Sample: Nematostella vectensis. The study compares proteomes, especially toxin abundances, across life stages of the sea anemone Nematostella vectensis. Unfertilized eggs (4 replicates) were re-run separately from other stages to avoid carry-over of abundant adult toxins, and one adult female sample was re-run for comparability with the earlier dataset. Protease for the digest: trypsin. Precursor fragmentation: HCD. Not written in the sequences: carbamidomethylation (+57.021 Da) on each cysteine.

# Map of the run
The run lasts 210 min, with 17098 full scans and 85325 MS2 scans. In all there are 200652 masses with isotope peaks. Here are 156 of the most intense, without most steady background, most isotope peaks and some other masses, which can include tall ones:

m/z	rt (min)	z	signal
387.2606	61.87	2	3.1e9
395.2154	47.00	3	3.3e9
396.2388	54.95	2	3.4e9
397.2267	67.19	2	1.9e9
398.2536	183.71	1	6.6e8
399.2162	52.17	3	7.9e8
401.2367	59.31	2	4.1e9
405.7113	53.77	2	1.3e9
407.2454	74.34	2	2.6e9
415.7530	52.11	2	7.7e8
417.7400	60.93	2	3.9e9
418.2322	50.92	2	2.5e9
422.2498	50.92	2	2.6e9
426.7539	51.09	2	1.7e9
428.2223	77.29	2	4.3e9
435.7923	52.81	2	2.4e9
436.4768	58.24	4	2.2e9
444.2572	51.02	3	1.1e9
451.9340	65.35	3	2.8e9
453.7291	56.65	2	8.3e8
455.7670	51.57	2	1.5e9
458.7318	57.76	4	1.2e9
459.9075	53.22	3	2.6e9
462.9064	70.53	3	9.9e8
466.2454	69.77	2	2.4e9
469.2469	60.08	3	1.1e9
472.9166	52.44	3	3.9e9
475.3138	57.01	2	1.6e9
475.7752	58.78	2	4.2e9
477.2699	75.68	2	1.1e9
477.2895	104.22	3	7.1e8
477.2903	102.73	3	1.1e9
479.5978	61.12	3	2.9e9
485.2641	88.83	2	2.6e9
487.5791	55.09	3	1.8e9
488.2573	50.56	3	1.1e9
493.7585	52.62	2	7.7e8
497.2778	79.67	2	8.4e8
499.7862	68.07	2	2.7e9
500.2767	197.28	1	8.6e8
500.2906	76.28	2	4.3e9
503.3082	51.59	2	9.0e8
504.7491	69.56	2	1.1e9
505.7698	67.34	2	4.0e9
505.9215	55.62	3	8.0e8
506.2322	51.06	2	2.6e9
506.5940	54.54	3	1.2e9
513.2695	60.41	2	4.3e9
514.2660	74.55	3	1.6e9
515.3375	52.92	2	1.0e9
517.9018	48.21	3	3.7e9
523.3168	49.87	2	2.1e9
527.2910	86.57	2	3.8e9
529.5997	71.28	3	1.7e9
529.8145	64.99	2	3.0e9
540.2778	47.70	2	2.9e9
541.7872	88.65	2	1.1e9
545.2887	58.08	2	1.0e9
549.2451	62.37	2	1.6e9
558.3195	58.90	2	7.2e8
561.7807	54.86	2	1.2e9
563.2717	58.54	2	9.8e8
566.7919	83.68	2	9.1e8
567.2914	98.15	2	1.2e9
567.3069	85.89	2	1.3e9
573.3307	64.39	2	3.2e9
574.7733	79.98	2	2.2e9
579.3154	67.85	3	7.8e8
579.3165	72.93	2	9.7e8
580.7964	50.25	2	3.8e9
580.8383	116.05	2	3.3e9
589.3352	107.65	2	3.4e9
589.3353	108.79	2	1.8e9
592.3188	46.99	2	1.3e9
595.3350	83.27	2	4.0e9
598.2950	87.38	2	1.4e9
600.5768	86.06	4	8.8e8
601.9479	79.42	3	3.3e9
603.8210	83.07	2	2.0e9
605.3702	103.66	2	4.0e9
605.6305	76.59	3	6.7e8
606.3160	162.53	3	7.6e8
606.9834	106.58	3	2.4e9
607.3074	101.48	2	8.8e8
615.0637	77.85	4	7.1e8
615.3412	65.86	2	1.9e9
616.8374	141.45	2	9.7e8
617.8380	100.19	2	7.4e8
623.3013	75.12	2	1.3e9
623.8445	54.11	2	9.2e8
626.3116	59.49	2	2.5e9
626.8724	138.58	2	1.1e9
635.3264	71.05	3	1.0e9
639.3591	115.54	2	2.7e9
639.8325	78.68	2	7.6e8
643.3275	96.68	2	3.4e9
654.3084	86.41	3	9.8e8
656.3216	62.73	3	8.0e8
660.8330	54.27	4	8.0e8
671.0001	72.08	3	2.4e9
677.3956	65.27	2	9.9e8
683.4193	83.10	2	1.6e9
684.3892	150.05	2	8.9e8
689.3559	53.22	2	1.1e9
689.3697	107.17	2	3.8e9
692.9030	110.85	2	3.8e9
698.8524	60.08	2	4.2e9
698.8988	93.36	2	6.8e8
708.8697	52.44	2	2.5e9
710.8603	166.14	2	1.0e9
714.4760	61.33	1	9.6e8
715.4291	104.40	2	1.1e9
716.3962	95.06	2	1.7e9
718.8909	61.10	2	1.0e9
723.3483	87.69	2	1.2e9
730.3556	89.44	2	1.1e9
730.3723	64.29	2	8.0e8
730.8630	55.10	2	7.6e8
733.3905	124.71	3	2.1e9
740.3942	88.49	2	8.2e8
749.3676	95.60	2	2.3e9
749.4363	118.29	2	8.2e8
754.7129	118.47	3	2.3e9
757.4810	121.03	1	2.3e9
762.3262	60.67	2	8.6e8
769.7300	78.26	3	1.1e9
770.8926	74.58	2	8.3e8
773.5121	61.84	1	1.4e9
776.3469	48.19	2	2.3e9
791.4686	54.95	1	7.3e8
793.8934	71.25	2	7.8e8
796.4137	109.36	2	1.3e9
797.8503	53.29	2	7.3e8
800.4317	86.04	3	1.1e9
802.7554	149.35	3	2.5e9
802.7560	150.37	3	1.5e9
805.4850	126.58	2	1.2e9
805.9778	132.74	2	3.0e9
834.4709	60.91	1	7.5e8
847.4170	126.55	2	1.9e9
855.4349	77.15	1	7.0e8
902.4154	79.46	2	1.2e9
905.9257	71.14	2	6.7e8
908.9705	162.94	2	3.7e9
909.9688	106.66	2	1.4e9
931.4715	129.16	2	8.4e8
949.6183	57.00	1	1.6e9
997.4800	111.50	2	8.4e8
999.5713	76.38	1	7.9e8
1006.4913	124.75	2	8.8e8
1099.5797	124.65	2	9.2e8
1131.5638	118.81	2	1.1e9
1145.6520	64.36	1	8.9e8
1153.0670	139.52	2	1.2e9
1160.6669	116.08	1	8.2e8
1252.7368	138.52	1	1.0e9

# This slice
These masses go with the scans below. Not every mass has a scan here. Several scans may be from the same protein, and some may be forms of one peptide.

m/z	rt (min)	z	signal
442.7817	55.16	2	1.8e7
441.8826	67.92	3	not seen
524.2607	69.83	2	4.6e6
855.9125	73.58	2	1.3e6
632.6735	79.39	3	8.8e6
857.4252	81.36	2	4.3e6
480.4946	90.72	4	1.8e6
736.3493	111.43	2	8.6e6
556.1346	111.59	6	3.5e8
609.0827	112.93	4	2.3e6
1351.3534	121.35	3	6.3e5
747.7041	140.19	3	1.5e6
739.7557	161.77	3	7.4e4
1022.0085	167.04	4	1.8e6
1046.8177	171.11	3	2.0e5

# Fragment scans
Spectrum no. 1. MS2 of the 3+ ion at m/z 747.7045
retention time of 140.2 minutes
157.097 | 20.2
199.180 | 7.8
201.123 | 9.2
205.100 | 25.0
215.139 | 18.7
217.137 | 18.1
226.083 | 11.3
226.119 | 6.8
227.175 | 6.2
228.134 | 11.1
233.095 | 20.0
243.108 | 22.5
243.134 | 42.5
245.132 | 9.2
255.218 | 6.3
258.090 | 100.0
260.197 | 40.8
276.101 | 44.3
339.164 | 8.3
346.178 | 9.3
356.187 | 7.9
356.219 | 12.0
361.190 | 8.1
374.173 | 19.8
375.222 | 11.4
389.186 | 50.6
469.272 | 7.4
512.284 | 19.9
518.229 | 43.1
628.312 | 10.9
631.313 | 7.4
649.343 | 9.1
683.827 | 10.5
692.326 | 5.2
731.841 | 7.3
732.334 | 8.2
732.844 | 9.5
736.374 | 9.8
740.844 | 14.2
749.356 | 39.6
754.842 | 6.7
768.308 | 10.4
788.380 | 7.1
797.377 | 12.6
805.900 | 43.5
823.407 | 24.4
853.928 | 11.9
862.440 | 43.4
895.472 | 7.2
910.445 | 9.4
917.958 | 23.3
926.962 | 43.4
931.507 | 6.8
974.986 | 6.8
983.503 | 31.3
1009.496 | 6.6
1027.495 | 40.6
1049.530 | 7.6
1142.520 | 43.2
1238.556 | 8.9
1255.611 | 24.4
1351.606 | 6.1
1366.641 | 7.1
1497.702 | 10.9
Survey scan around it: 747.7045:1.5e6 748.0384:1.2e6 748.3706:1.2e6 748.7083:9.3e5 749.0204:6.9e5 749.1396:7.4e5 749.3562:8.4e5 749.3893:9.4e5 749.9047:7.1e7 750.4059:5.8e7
Proposed peptides:
* (carb)-TMLELLNQLDGFSSHHDIK (90%)
Peak labels: [(199.180, "int LL-28"), (215.139, "int LE-28"), (217.137, "int ML-28"), (227.175, "int LL"), (228.134, "int LN"), (243.108, "int NQ"), (243.134, "int LE"), (245.132, "int ML"), (258.090, "b2-18"), (260.197, "y2"), (276.101, "b2"), (356.219, "int LEL"), (361.190, "a3"), (374.173, "int MLE"), (375.222, "y3"), (389.186, "b3"), (512.284, "y4"), (518.229, "b4"), (628.312, "y11^2+"), (631.313, "b5"), (649.343, "y5"), (683.827, "y12-17^2+"), (736.374, "y6"), (740.844, "y13-17^2+"), (749.356, "y13^2+"), (797.377, "y14-17^2+"), (805.900, "y14^2+"), (823.407, "y7"), (853.928, "y15-17^2+"), (862.440, "y15^2+"), (917.958, "y16-18^2+"), (926.962, "y16^2+"), (974.986, "y17-17^2+"), (983.503, "y17^2+"), (1009.496, "y9-18"), (1027.495, "y9"), (1142.520, "y10"), (1255.611, "y11"), (1366.641, "y12-17"), (1497.702, "y13")]

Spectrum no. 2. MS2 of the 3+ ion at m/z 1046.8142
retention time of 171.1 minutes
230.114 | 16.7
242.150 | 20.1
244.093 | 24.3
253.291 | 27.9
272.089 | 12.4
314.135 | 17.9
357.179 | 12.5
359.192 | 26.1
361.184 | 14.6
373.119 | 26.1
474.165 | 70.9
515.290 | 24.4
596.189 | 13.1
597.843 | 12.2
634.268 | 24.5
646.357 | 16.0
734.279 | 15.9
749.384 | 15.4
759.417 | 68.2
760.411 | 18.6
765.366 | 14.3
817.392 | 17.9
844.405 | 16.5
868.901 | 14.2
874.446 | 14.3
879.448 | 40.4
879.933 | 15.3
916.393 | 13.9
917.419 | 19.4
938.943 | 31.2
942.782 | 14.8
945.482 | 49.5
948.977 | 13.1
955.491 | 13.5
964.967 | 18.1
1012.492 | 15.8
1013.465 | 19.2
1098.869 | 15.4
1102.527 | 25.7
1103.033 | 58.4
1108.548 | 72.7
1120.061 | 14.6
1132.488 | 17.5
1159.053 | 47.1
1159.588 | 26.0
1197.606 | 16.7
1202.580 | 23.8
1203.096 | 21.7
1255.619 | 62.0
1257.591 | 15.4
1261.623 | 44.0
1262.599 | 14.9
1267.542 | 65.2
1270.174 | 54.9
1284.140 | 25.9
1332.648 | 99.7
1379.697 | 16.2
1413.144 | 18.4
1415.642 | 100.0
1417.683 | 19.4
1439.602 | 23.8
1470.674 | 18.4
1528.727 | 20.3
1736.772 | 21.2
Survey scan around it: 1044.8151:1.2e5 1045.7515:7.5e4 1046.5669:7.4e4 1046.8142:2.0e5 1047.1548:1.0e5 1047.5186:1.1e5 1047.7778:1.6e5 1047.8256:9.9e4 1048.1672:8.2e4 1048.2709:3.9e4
Proposed peptides:
* TPDCPYSLFEGLAGTICFYADLMRPDK as its M+1 isotope (99%)
Peak labels: [(230.114, "int AGT"), (242.150, "int GLA"), (314.135, "b3"), (359.192, "y3"), (373.119, "int PDC"), (474.165, "b4"), (515.290, "y4"), (734.279, "b6"), (759.417, "y6"), (874.446, "y7"), (916.393, "b8-18"), (945.482, "y8"), (1102.527, "y19^2+"), (1103.033, "y19^2+ 13C"), (1108.548, "y9"), (1159.053, "y20^2+"), (1202.580, "y21^2+"), (1255.619, "y10"), (1267.542, "b11"), (1284.140, "y22^2+"), (1332.648, "y23^2+"), (1415.642, "y11"), (1528.727, "y12")]

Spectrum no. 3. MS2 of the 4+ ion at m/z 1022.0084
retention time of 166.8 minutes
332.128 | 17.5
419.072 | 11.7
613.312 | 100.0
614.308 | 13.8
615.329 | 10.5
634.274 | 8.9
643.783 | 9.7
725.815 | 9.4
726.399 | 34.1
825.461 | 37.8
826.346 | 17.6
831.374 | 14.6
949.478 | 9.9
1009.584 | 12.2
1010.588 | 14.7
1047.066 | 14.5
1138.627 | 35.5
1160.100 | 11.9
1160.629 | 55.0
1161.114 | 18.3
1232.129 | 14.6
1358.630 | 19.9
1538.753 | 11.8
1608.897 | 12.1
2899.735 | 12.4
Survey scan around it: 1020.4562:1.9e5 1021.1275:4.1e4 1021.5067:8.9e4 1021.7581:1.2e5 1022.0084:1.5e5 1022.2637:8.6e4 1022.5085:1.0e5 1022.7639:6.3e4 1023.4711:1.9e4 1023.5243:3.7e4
Proposed peptides:
* AMEVDERPTEQYSDIGGLDQQIQELVEAIVLPMTHK as its M+2 isotope (75%)
Peak labels: [(332.128, "b3"), (613.312, "y5"), (643.783, "b11^2+"), (726.399, "y6"), (825.461, "y7"), (826.346, "b14^2+"), (831.374, "b7"), (1009.584, "y9"), (1010.588, "y9 13C"), (1138.627, "y10"), (1160.100, "y21^2+")]

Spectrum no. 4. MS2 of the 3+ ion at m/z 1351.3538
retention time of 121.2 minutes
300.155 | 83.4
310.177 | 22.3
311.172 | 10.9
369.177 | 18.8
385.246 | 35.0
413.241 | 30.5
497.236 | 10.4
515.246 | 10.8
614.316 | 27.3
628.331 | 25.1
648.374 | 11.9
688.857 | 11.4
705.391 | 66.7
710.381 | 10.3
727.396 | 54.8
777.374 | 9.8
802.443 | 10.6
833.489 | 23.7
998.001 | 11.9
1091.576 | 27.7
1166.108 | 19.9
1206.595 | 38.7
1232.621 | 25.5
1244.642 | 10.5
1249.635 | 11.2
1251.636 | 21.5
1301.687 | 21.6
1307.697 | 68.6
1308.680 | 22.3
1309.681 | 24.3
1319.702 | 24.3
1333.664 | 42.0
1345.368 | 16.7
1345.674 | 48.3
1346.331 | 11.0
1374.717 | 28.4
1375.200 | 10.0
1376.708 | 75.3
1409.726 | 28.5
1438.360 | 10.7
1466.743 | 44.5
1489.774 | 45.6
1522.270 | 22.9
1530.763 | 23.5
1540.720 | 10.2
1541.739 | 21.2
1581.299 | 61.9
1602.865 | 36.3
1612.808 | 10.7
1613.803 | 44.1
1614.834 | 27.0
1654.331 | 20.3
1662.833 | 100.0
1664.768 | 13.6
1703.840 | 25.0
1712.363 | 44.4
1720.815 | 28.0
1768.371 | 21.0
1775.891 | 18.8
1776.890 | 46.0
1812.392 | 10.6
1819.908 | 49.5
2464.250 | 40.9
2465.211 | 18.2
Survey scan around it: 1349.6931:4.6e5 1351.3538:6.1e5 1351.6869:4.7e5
Proposed peptides:
* IADISQVYTQNAEMRPLGCGMILIGIDEEKGPQLYK as its M+1 isotope (99%)
Peak labels: [(300.155, "b3"), (310.177, "y2"), (385.246, "a4"), (413.241, "b4"), (628.331, "b6"), (648.374, "y5"), (688.857, "y12^2+"), (705.391, "y6"), (710.381, "b7-17"), (727.396, "b7"), (833.489, "y7"), (1091.576, "y9"), (1166.108, "y21^2+"), (1206.595, "y10"), (1301.687, "y11-18"), (1309.681, "y23^2+"), (1319.702, "y11"), (1376.708, "y12"), (1409.726, "y25^2+"), (1466.743, "y26^2+"), (1489.774, "y13"), (1522.270, "y27-17^2+"), (1530.763, "y27^2+"), (1581.299, "y28^2+"), (1602.865, "y14"), (1654.331, "y29-17^2+"), (1662.833, "y29^2+"), (1712.363, "y30^2+"), (1720.815, "b15"), (1819.908, "y32^2+")]

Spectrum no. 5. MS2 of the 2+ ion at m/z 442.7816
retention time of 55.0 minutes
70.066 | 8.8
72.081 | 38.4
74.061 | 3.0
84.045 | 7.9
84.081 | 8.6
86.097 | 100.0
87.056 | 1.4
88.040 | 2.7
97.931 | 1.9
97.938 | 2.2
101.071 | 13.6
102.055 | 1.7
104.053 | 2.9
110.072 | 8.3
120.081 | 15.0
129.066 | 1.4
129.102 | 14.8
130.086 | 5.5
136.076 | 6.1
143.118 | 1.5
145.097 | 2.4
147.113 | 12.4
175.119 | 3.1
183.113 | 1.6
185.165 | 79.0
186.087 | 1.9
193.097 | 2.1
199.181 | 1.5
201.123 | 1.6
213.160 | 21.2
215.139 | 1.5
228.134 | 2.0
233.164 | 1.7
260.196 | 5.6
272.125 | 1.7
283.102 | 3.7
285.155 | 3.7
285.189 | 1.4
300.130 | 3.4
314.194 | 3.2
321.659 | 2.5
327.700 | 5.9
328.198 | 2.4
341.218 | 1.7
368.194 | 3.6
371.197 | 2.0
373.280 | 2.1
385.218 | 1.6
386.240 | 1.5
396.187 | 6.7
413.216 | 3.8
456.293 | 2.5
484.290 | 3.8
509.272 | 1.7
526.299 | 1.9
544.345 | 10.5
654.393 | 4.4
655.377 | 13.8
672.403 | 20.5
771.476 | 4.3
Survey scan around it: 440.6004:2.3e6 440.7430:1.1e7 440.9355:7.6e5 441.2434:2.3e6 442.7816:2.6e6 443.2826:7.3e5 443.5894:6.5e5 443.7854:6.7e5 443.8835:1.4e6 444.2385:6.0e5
Proposed peptides: no peptide assigned

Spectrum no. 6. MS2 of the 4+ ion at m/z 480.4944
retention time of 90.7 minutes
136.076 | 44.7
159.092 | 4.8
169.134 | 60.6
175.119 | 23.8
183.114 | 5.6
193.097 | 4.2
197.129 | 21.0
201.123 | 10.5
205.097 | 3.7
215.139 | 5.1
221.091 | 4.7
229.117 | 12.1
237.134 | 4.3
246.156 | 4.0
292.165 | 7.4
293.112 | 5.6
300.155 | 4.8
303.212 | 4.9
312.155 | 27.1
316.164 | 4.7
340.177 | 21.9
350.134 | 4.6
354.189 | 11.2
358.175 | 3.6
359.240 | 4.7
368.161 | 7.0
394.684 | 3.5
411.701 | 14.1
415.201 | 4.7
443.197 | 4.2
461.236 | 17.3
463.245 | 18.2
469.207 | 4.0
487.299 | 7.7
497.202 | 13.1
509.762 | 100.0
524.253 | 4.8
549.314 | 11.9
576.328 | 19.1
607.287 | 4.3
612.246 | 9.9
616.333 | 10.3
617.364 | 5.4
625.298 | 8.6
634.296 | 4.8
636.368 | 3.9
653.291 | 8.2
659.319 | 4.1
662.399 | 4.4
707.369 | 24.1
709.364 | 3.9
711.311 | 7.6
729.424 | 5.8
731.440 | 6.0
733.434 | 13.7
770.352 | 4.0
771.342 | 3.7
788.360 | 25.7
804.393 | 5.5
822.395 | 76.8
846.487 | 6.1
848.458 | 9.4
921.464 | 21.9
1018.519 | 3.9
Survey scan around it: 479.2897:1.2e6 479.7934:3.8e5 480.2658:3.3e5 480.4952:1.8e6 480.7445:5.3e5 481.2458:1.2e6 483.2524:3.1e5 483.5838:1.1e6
Proposed peptides:
* YKFGYEIPVDMLCKR (99%)
Peak labels: [(136.076, "immonium Y"), (169.134, "int PV-28"), (175.119, "y1"), (193.097, "int GY-28"), (197.129, "int PV"), (205.097, "int FG"), (221.091, "int GY"), (292.165, "b2"), (293.112, "int YE"), (303.212, "y2"), (312.155, "int PVD"), (340.177, "y8^3+"), (350.134, "int GYE"), (354.189, "y5^2+"), (368.161, "int FGY"), (394.684, "b6^2+"), (411.701, "y6^2+"), (443.197, "int PVDM"), (461.236, "y7^2+"), (463.245, "y3"), (497.202, "int FGYE"), (509.762, "y8^2+"), (576.328, "y4"), (659.319, "b5"), (707.369, "y5"), (770.352, "b6-18"), (771.342, "b6-17"), (788.360, "b6"), (804.393, "y6-18"), (822.395, "y6"), (921.464, "y7"), (1018.519, "y8")]

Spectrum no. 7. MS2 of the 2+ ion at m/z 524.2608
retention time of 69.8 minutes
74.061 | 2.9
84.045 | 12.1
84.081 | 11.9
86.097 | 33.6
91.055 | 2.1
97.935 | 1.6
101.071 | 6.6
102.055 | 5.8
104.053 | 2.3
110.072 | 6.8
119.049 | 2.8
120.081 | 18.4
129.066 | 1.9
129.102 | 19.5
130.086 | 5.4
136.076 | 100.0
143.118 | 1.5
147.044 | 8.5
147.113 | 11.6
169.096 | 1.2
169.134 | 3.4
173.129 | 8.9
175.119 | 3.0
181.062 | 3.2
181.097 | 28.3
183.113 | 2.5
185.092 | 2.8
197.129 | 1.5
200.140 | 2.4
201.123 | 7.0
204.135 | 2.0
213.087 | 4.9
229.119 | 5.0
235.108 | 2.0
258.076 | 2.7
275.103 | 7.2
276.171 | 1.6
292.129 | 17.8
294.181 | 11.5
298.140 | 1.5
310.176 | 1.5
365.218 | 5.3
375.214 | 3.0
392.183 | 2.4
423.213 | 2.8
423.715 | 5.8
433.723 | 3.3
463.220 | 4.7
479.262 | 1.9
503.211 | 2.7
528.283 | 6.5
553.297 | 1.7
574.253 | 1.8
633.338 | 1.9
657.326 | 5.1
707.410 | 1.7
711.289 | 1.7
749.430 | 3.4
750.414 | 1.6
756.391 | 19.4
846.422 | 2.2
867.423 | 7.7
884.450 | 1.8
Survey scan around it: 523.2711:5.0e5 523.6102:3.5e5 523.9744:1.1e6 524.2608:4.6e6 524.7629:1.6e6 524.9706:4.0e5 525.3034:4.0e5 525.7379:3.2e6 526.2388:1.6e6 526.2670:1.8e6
Proposed peptides:
* YQVEYAFK (99%)
Peak labels: [(84.045, "immonium E-18"), (84.081, "immonium K-17"), (101.071, "immonium Q"), (102.055, "immonium E"), (120.081, "immonium F"), (129.102, "y1-18"), (130.086, "y1-17"), (136.076, "immonium Y"), (147.113, "y1"), (201.123, "int VE-28"), (229.119, "int VE"), (235.108, "int YA"), (275.103, "b2-17"), (276.171, "y2-18"), (292.129, "b2"), (294.181, "y2"), (365.218, "y3"), (392.183, "int VEY"), (433.723, "y7-18^2+"), (463.220, "int VEYA"), (503.211, "b4-17"), (528.283, "y4"), (657.326, "y5"), (756.391, "y6"), (867.423, "y7-17"), (884.450, "y7")]

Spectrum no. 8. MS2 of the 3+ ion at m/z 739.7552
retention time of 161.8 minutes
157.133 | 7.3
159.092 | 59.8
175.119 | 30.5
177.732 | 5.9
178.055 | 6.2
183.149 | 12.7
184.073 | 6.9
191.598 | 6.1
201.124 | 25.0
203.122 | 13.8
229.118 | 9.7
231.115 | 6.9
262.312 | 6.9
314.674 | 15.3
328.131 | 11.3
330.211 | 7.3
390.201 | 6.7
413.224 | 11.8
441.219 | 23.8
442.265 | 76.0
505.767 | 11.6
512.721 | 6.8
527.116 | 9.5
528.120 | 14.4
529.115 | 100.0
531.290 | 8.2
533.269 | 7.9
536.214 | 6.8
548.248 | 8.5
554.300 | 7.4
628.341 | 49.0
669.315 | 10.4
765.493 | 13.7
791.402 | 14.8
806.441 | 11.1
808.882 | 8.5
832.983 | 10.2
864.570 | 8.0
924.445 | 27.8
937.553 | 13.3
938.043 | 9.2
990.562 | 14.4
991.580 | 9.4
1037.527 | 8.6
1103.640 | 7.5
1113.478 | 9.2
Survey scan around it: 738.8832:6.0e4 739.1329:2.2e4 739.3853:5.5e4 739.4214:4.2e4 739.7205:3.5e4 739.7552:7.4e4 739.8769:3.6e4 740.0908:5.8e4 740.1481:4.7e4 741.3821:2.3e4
Proposed peptides: no confident match

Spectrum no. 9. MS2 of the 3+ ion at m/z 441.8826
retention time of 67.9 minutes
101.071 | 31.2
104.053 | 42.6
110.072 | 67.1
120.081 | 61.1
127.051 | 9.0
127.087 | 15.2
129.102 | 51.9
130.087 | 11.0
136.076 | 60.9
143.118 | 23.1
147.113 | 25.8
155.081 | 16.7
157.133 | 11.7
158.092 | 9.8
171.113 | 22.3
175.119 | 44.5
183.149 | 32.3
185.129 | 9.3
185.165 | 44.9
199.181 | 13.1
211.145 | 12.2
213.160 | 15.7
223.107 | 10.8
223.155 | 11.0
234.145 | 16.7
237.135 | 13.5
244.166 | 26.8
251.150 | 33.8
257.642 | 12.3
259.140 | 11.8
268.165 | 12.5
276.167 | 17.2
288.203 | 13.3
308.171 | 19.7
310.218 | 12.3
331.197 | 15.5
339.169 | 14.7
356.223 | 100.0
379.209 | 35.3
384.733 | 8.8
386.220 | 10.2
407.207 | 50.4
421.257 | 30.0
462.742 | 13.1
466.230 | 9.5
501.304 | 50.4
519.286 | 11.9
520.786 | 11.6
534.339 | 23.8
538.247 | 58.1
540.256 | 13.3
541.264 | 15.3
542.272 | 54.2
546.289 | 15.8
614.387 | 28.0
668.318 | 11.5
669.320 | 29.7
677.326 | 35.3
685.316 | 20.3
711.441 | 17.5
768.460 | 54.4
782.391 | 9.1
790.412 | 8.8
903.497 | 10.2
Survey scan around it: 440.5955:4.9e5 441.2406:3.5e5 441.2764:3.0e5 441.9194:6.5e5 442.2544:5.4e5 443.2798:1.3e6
Proposed peptides:
* LHQYPFMMTR (99%)
Peak labels: [(101.071, "immonium Q"), (104.053, "immonium M"), (110.072, "immonium H"), (120.081, "immonium F"), (136.076, "immonium Y"), (158.092, "y1-17"), (175.119, "y1"), (223.155, "a2"), (251.150, "b2"), (259.140, "y2-17"), (276.167, "y2"), (379.209, "b3"), (407.207, "y3"), (538.247, "y4"), (542.272, "b4"), (685.316, "y5")]

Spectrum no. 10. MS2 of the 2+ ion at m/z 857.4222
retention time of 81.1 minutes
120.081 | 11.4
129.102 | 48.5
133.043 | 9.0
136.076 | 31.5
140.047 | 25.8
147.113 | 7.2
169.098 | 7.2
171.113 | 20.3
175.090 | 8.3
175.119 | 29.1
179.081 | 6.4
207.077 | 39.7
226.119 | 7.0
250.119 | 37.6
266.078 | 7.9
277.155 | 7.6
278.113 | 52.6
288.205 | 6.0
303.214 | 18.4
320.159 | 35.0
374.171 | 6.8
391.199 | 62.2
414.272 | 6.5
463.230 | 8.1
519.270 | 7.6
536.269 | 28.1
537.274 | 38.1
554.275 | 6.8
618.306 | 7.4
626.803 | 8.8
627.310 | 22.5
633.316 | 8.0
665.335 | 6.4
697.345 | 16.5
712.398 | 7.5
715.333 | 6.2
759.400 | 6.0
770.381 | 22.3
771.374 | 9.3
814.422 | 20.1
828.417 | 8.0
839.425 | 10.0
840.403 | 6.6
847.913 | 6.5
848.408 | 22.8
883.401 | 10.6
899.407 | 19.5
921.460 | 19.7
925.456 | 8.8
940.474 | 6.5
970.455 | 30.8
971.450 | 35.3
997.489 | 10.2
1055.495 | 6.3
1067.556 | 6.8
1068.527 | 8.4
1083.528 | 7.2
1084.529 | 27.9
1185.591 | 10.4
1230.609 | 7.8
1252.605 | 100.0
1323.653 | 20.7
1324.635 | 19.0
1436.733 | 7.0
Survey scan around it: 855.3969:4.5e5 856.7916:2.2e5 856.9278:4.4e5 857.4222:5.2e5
Proposed peptides:
* NYLAPASGFQSQQFR (98%)
Peak labels: [(120.081, "immonium F"), (136.076, "immonium Y"), (169.098, "int AP"), (175.119, "y1"), (250.119, "a2"), (277.155, "int YL"), (278.113, "b2"), (374.171, "b3-17"), (391.199, "b3"), (618.306, "y11-17^2+"), (626.803, "y11^2+"), (665.335, "y5"), (848.408, "prec-18^2+"), (921.460, "b9"), (940.474, "y7"), (997.489, "y8"), (1084.529, "y9"), (1252.605, "y11"), (1323.653, "y12"), (1436.733, "y13")]

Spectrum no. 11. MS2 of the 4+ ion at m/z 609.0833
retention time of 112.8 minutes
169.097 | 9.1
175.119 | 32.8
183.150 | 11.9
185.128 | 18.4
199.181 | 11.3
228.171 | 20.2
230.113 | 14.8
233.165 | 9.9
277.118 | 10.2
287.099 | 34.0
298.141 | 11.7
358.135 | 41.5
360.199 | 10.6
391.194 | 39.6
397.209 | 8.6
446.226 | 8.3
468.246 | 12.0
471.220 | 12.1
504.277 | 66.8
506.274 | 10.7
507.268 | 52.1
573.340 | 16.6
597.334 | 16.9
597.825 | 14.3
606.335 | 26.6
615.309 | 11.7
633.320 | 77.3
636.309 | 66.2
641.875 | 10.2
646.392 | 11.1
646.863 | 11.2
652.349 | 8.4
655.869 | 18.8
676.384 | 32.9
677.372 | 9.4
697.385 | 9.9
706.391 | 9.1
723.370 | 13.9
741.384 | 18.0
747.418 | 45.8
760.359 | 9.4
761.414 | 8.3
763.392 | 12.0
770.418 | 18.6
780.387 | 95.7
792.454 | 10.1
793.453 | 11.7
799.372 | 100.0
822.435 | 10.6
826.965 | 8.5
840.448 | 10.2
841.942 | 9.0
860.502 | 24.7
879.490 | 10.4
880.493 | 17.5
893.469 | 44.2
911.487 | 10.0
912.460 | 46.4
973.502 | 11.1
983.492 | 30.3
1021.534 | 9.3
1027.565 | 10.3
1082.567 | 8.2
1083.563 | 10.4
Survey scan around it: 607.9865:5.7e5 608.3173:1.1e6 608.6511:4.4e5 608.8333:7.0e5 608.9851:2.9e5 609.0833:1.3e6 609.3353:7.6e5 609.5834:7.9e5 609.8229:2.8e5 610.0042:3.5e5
Proposed peptides:
* KVPDKLLDSNTVTQLFELSER as its M+1 isotope (99%)
Peak labels: [(175.119, "y1"), (228.171, "b2"), (391.194, "y3"), (504.277, "y4"), (597.334, "b11-18^2+"), (597.825, "b11-17^2+"), (606.335, "b11^2+"), (615.309, "y5-18"), (633.320, "y5"), (646.863, "b12-18^2+"), (655.869, "b12^2+"), (697.385, "b13-18^2+"), (706.391, "b13^2+"), (761.414, "b14-18^2+"), (770.418, "b14^2+"), (780.387, "y6"), (826.965, "b15^2+"), (893.469, "y7"), (1021.534, "y8")]

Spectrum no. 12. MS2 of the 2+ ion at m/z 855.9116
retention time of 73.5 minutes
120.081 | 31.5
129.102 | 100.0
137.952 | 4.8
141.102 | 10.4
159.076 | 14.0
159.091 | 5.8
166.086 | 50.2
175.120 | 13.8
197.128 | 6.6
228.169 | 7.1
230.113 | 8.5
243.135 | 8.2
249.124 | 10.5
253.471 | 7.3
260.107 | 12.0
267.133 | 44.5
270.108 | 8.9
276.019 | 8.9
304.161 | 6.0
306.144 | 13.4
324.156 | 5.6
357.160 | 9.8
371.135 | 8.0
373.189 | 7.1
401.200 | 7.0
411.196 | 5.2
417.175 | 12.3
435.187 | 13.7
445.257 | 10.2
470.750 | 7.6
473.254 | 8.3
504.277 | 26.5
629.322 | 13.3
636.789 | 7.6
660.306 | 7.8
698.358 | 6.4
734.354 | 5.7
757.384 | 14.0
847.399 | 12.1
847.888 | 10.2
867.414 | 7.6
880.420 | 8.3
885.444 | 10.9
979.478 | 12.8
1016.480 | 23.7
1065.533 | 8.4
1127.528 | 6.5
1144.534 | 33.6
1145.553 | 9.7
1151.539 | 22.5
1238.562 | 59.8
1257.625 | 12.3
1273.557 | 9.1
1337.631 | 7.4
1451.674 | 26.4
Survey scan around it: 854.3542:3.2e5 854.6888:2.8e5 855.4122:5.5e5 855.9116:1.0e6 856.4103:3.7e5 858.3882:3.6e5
Proposed peptides:
* KMNVSGDVNFDELSR (99%)
Peak labels: [(120.081, "immonium F"), (175.120, "y1"), (357.160, "b3-17"), (445.257, "a4"), (473.254, "b4"), (504.277, "y4"), (660.306, "y12-18^2+"), (847.399, "prec-17^2+"), (880.420, "y7"), (979.478, "y8"), (1151.539, "y10"), (1238.562, "y11"), (1337.631, "y12"), (1451.674, "y13")]

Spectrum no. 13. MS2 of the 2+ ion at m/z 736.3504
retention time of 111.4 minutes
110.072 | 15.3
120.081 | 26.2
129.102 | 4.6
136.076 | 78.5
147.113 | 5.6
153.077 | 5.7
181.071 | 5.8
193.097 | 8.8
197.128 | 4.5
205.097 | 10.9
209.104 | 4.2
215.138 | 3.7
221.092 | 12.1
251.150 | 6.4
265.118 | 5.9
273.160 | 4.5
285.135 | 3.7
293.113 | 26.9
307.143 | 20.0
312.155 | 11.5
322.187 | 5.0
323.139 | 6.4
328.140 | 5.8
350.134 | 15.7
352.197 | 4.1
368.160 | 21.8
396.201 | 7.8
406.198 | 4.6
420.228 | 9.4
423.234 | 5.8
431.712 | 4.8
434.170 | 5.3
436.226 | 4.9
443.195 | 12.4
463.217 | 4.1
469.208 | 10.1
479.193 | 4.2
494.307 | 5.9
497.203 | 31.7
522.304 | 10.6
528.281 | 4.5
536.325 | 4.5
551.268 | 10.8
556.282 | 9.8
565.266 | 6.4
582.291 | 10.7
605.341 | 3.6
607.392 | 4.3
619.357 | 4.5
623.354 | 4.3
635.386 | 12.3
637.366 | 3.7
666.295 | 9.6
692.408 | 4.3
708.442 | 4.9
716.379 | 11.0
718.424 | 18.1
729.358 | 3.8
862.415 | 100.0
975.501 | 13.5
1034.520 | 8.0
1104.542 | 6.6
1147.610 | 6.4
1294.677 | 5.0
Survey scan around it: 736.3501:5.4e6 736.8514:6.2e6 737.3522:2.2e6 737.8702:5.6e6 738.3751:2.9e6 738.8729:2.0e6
Proposed peptides:
* FGYEIPVDMLCK (99%)
Peak labels: [(120.081, "immonium F"), (129.102, "y1-18"), (136.076, "immonium Y"), (147.113, "y1"), (193.097, "int GY-28"), (197.128, "int PV"), (205.097, "b2"), (221.092, "int GY"), (265.118, "int YE-28"), (293.113, "int YE"), (307.143, "y2"), (312.155, "int PVD"), (350.134, "int GYE"), (368.160, "b3"), (406.198, "int YEI"), (420.228, "y3"), (431.712, "y7^2+"), (443.195, "int PVDM"), (463.217, "int GYEI"), (469.208, "a4"), (479.193, "b4-18"), (497.203, "b4"), (551.268, "y4"), (556.282, "int PVDML"), (666.295, "y5"), (862.415, "y7"), (975.501, "y8"), (1104.542, "y9")]

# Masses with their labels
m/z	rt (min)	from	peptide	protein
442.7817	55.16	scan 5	unassigned	-
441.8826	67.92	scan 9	LHQYPFMMTR	Pre-PUA domain-containing protein (A7T6F7)
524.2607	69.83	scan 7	YQVEYAFK	Proteasome subunit alpha type (A7RIX7)
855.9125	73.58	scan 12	KMNVSGDVNFDELSR	AAA+ ATPase domain-containing protein (A7SFP4)
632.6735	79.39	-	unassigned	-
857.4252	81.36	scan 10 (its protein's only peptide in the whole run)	NYLAPASGFQSQQFR	tryptophan 2,3-dioxygenase (A7RFF0) (rests on one peptide)
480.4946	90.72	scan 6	YKFGYEIPVDMLCKR	Proteasome subunit alpha type (A7RIX7)
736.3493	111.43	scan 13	FGYEIPVDMLCK	Proteasome subunit alpha type (A7RIX7)
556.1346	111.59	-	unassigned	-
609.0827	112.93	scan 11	KVPDKLLDSNTVTQLFELSER as its M+1 isotope	Proteasome subunit alpha type (A7RIX7)
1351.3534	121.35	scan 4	IADISQVYTQNAEMRPLGCGMILIGIDEEKGPQLYK as its M+1 isotope	Proteasome subunit alpha type (A7RIX7)
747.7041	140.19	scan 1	(carb)-TMLELLNQLDGFSSHHDIK	AAA+ ATPase domain-containing protein (A7SFP4)
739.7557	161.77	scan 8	unassigned	-
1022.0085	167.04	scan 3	AMEVDERPTEQYSDIGGLDQQIQELVEAIVLPMTHK as its M+2 isotope (uncertain)	AAA+ ATPase domain-containing protein (A7SFP4), if the peptide is right
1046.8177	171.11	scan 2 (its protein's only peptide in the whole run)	TPDCPYSLFEGLAGTICFYADLMRPDK as its M+1 isotope	LanC-like protein 3 homolog (A7S2P7) (rests on one peptide)

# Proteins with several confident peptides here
- Scans 1 and 12: 2 peptides of AAA+ ATPase domain-containing protein (NEMVEDRAFT_v1g244951, A7SFP4). These scans cover residues 298-316 and 361-375 of its 428 residues. Scan 3 may belong here too.
- Scans 4, 6, 7, 11 and 13: 5 peptides of Proteasome subunit alpha type (NEMVEDRAFT_v1g238636, A7RIX7). These scans cover residues 23-30, 55-75 and 103-153 of its 246 residues.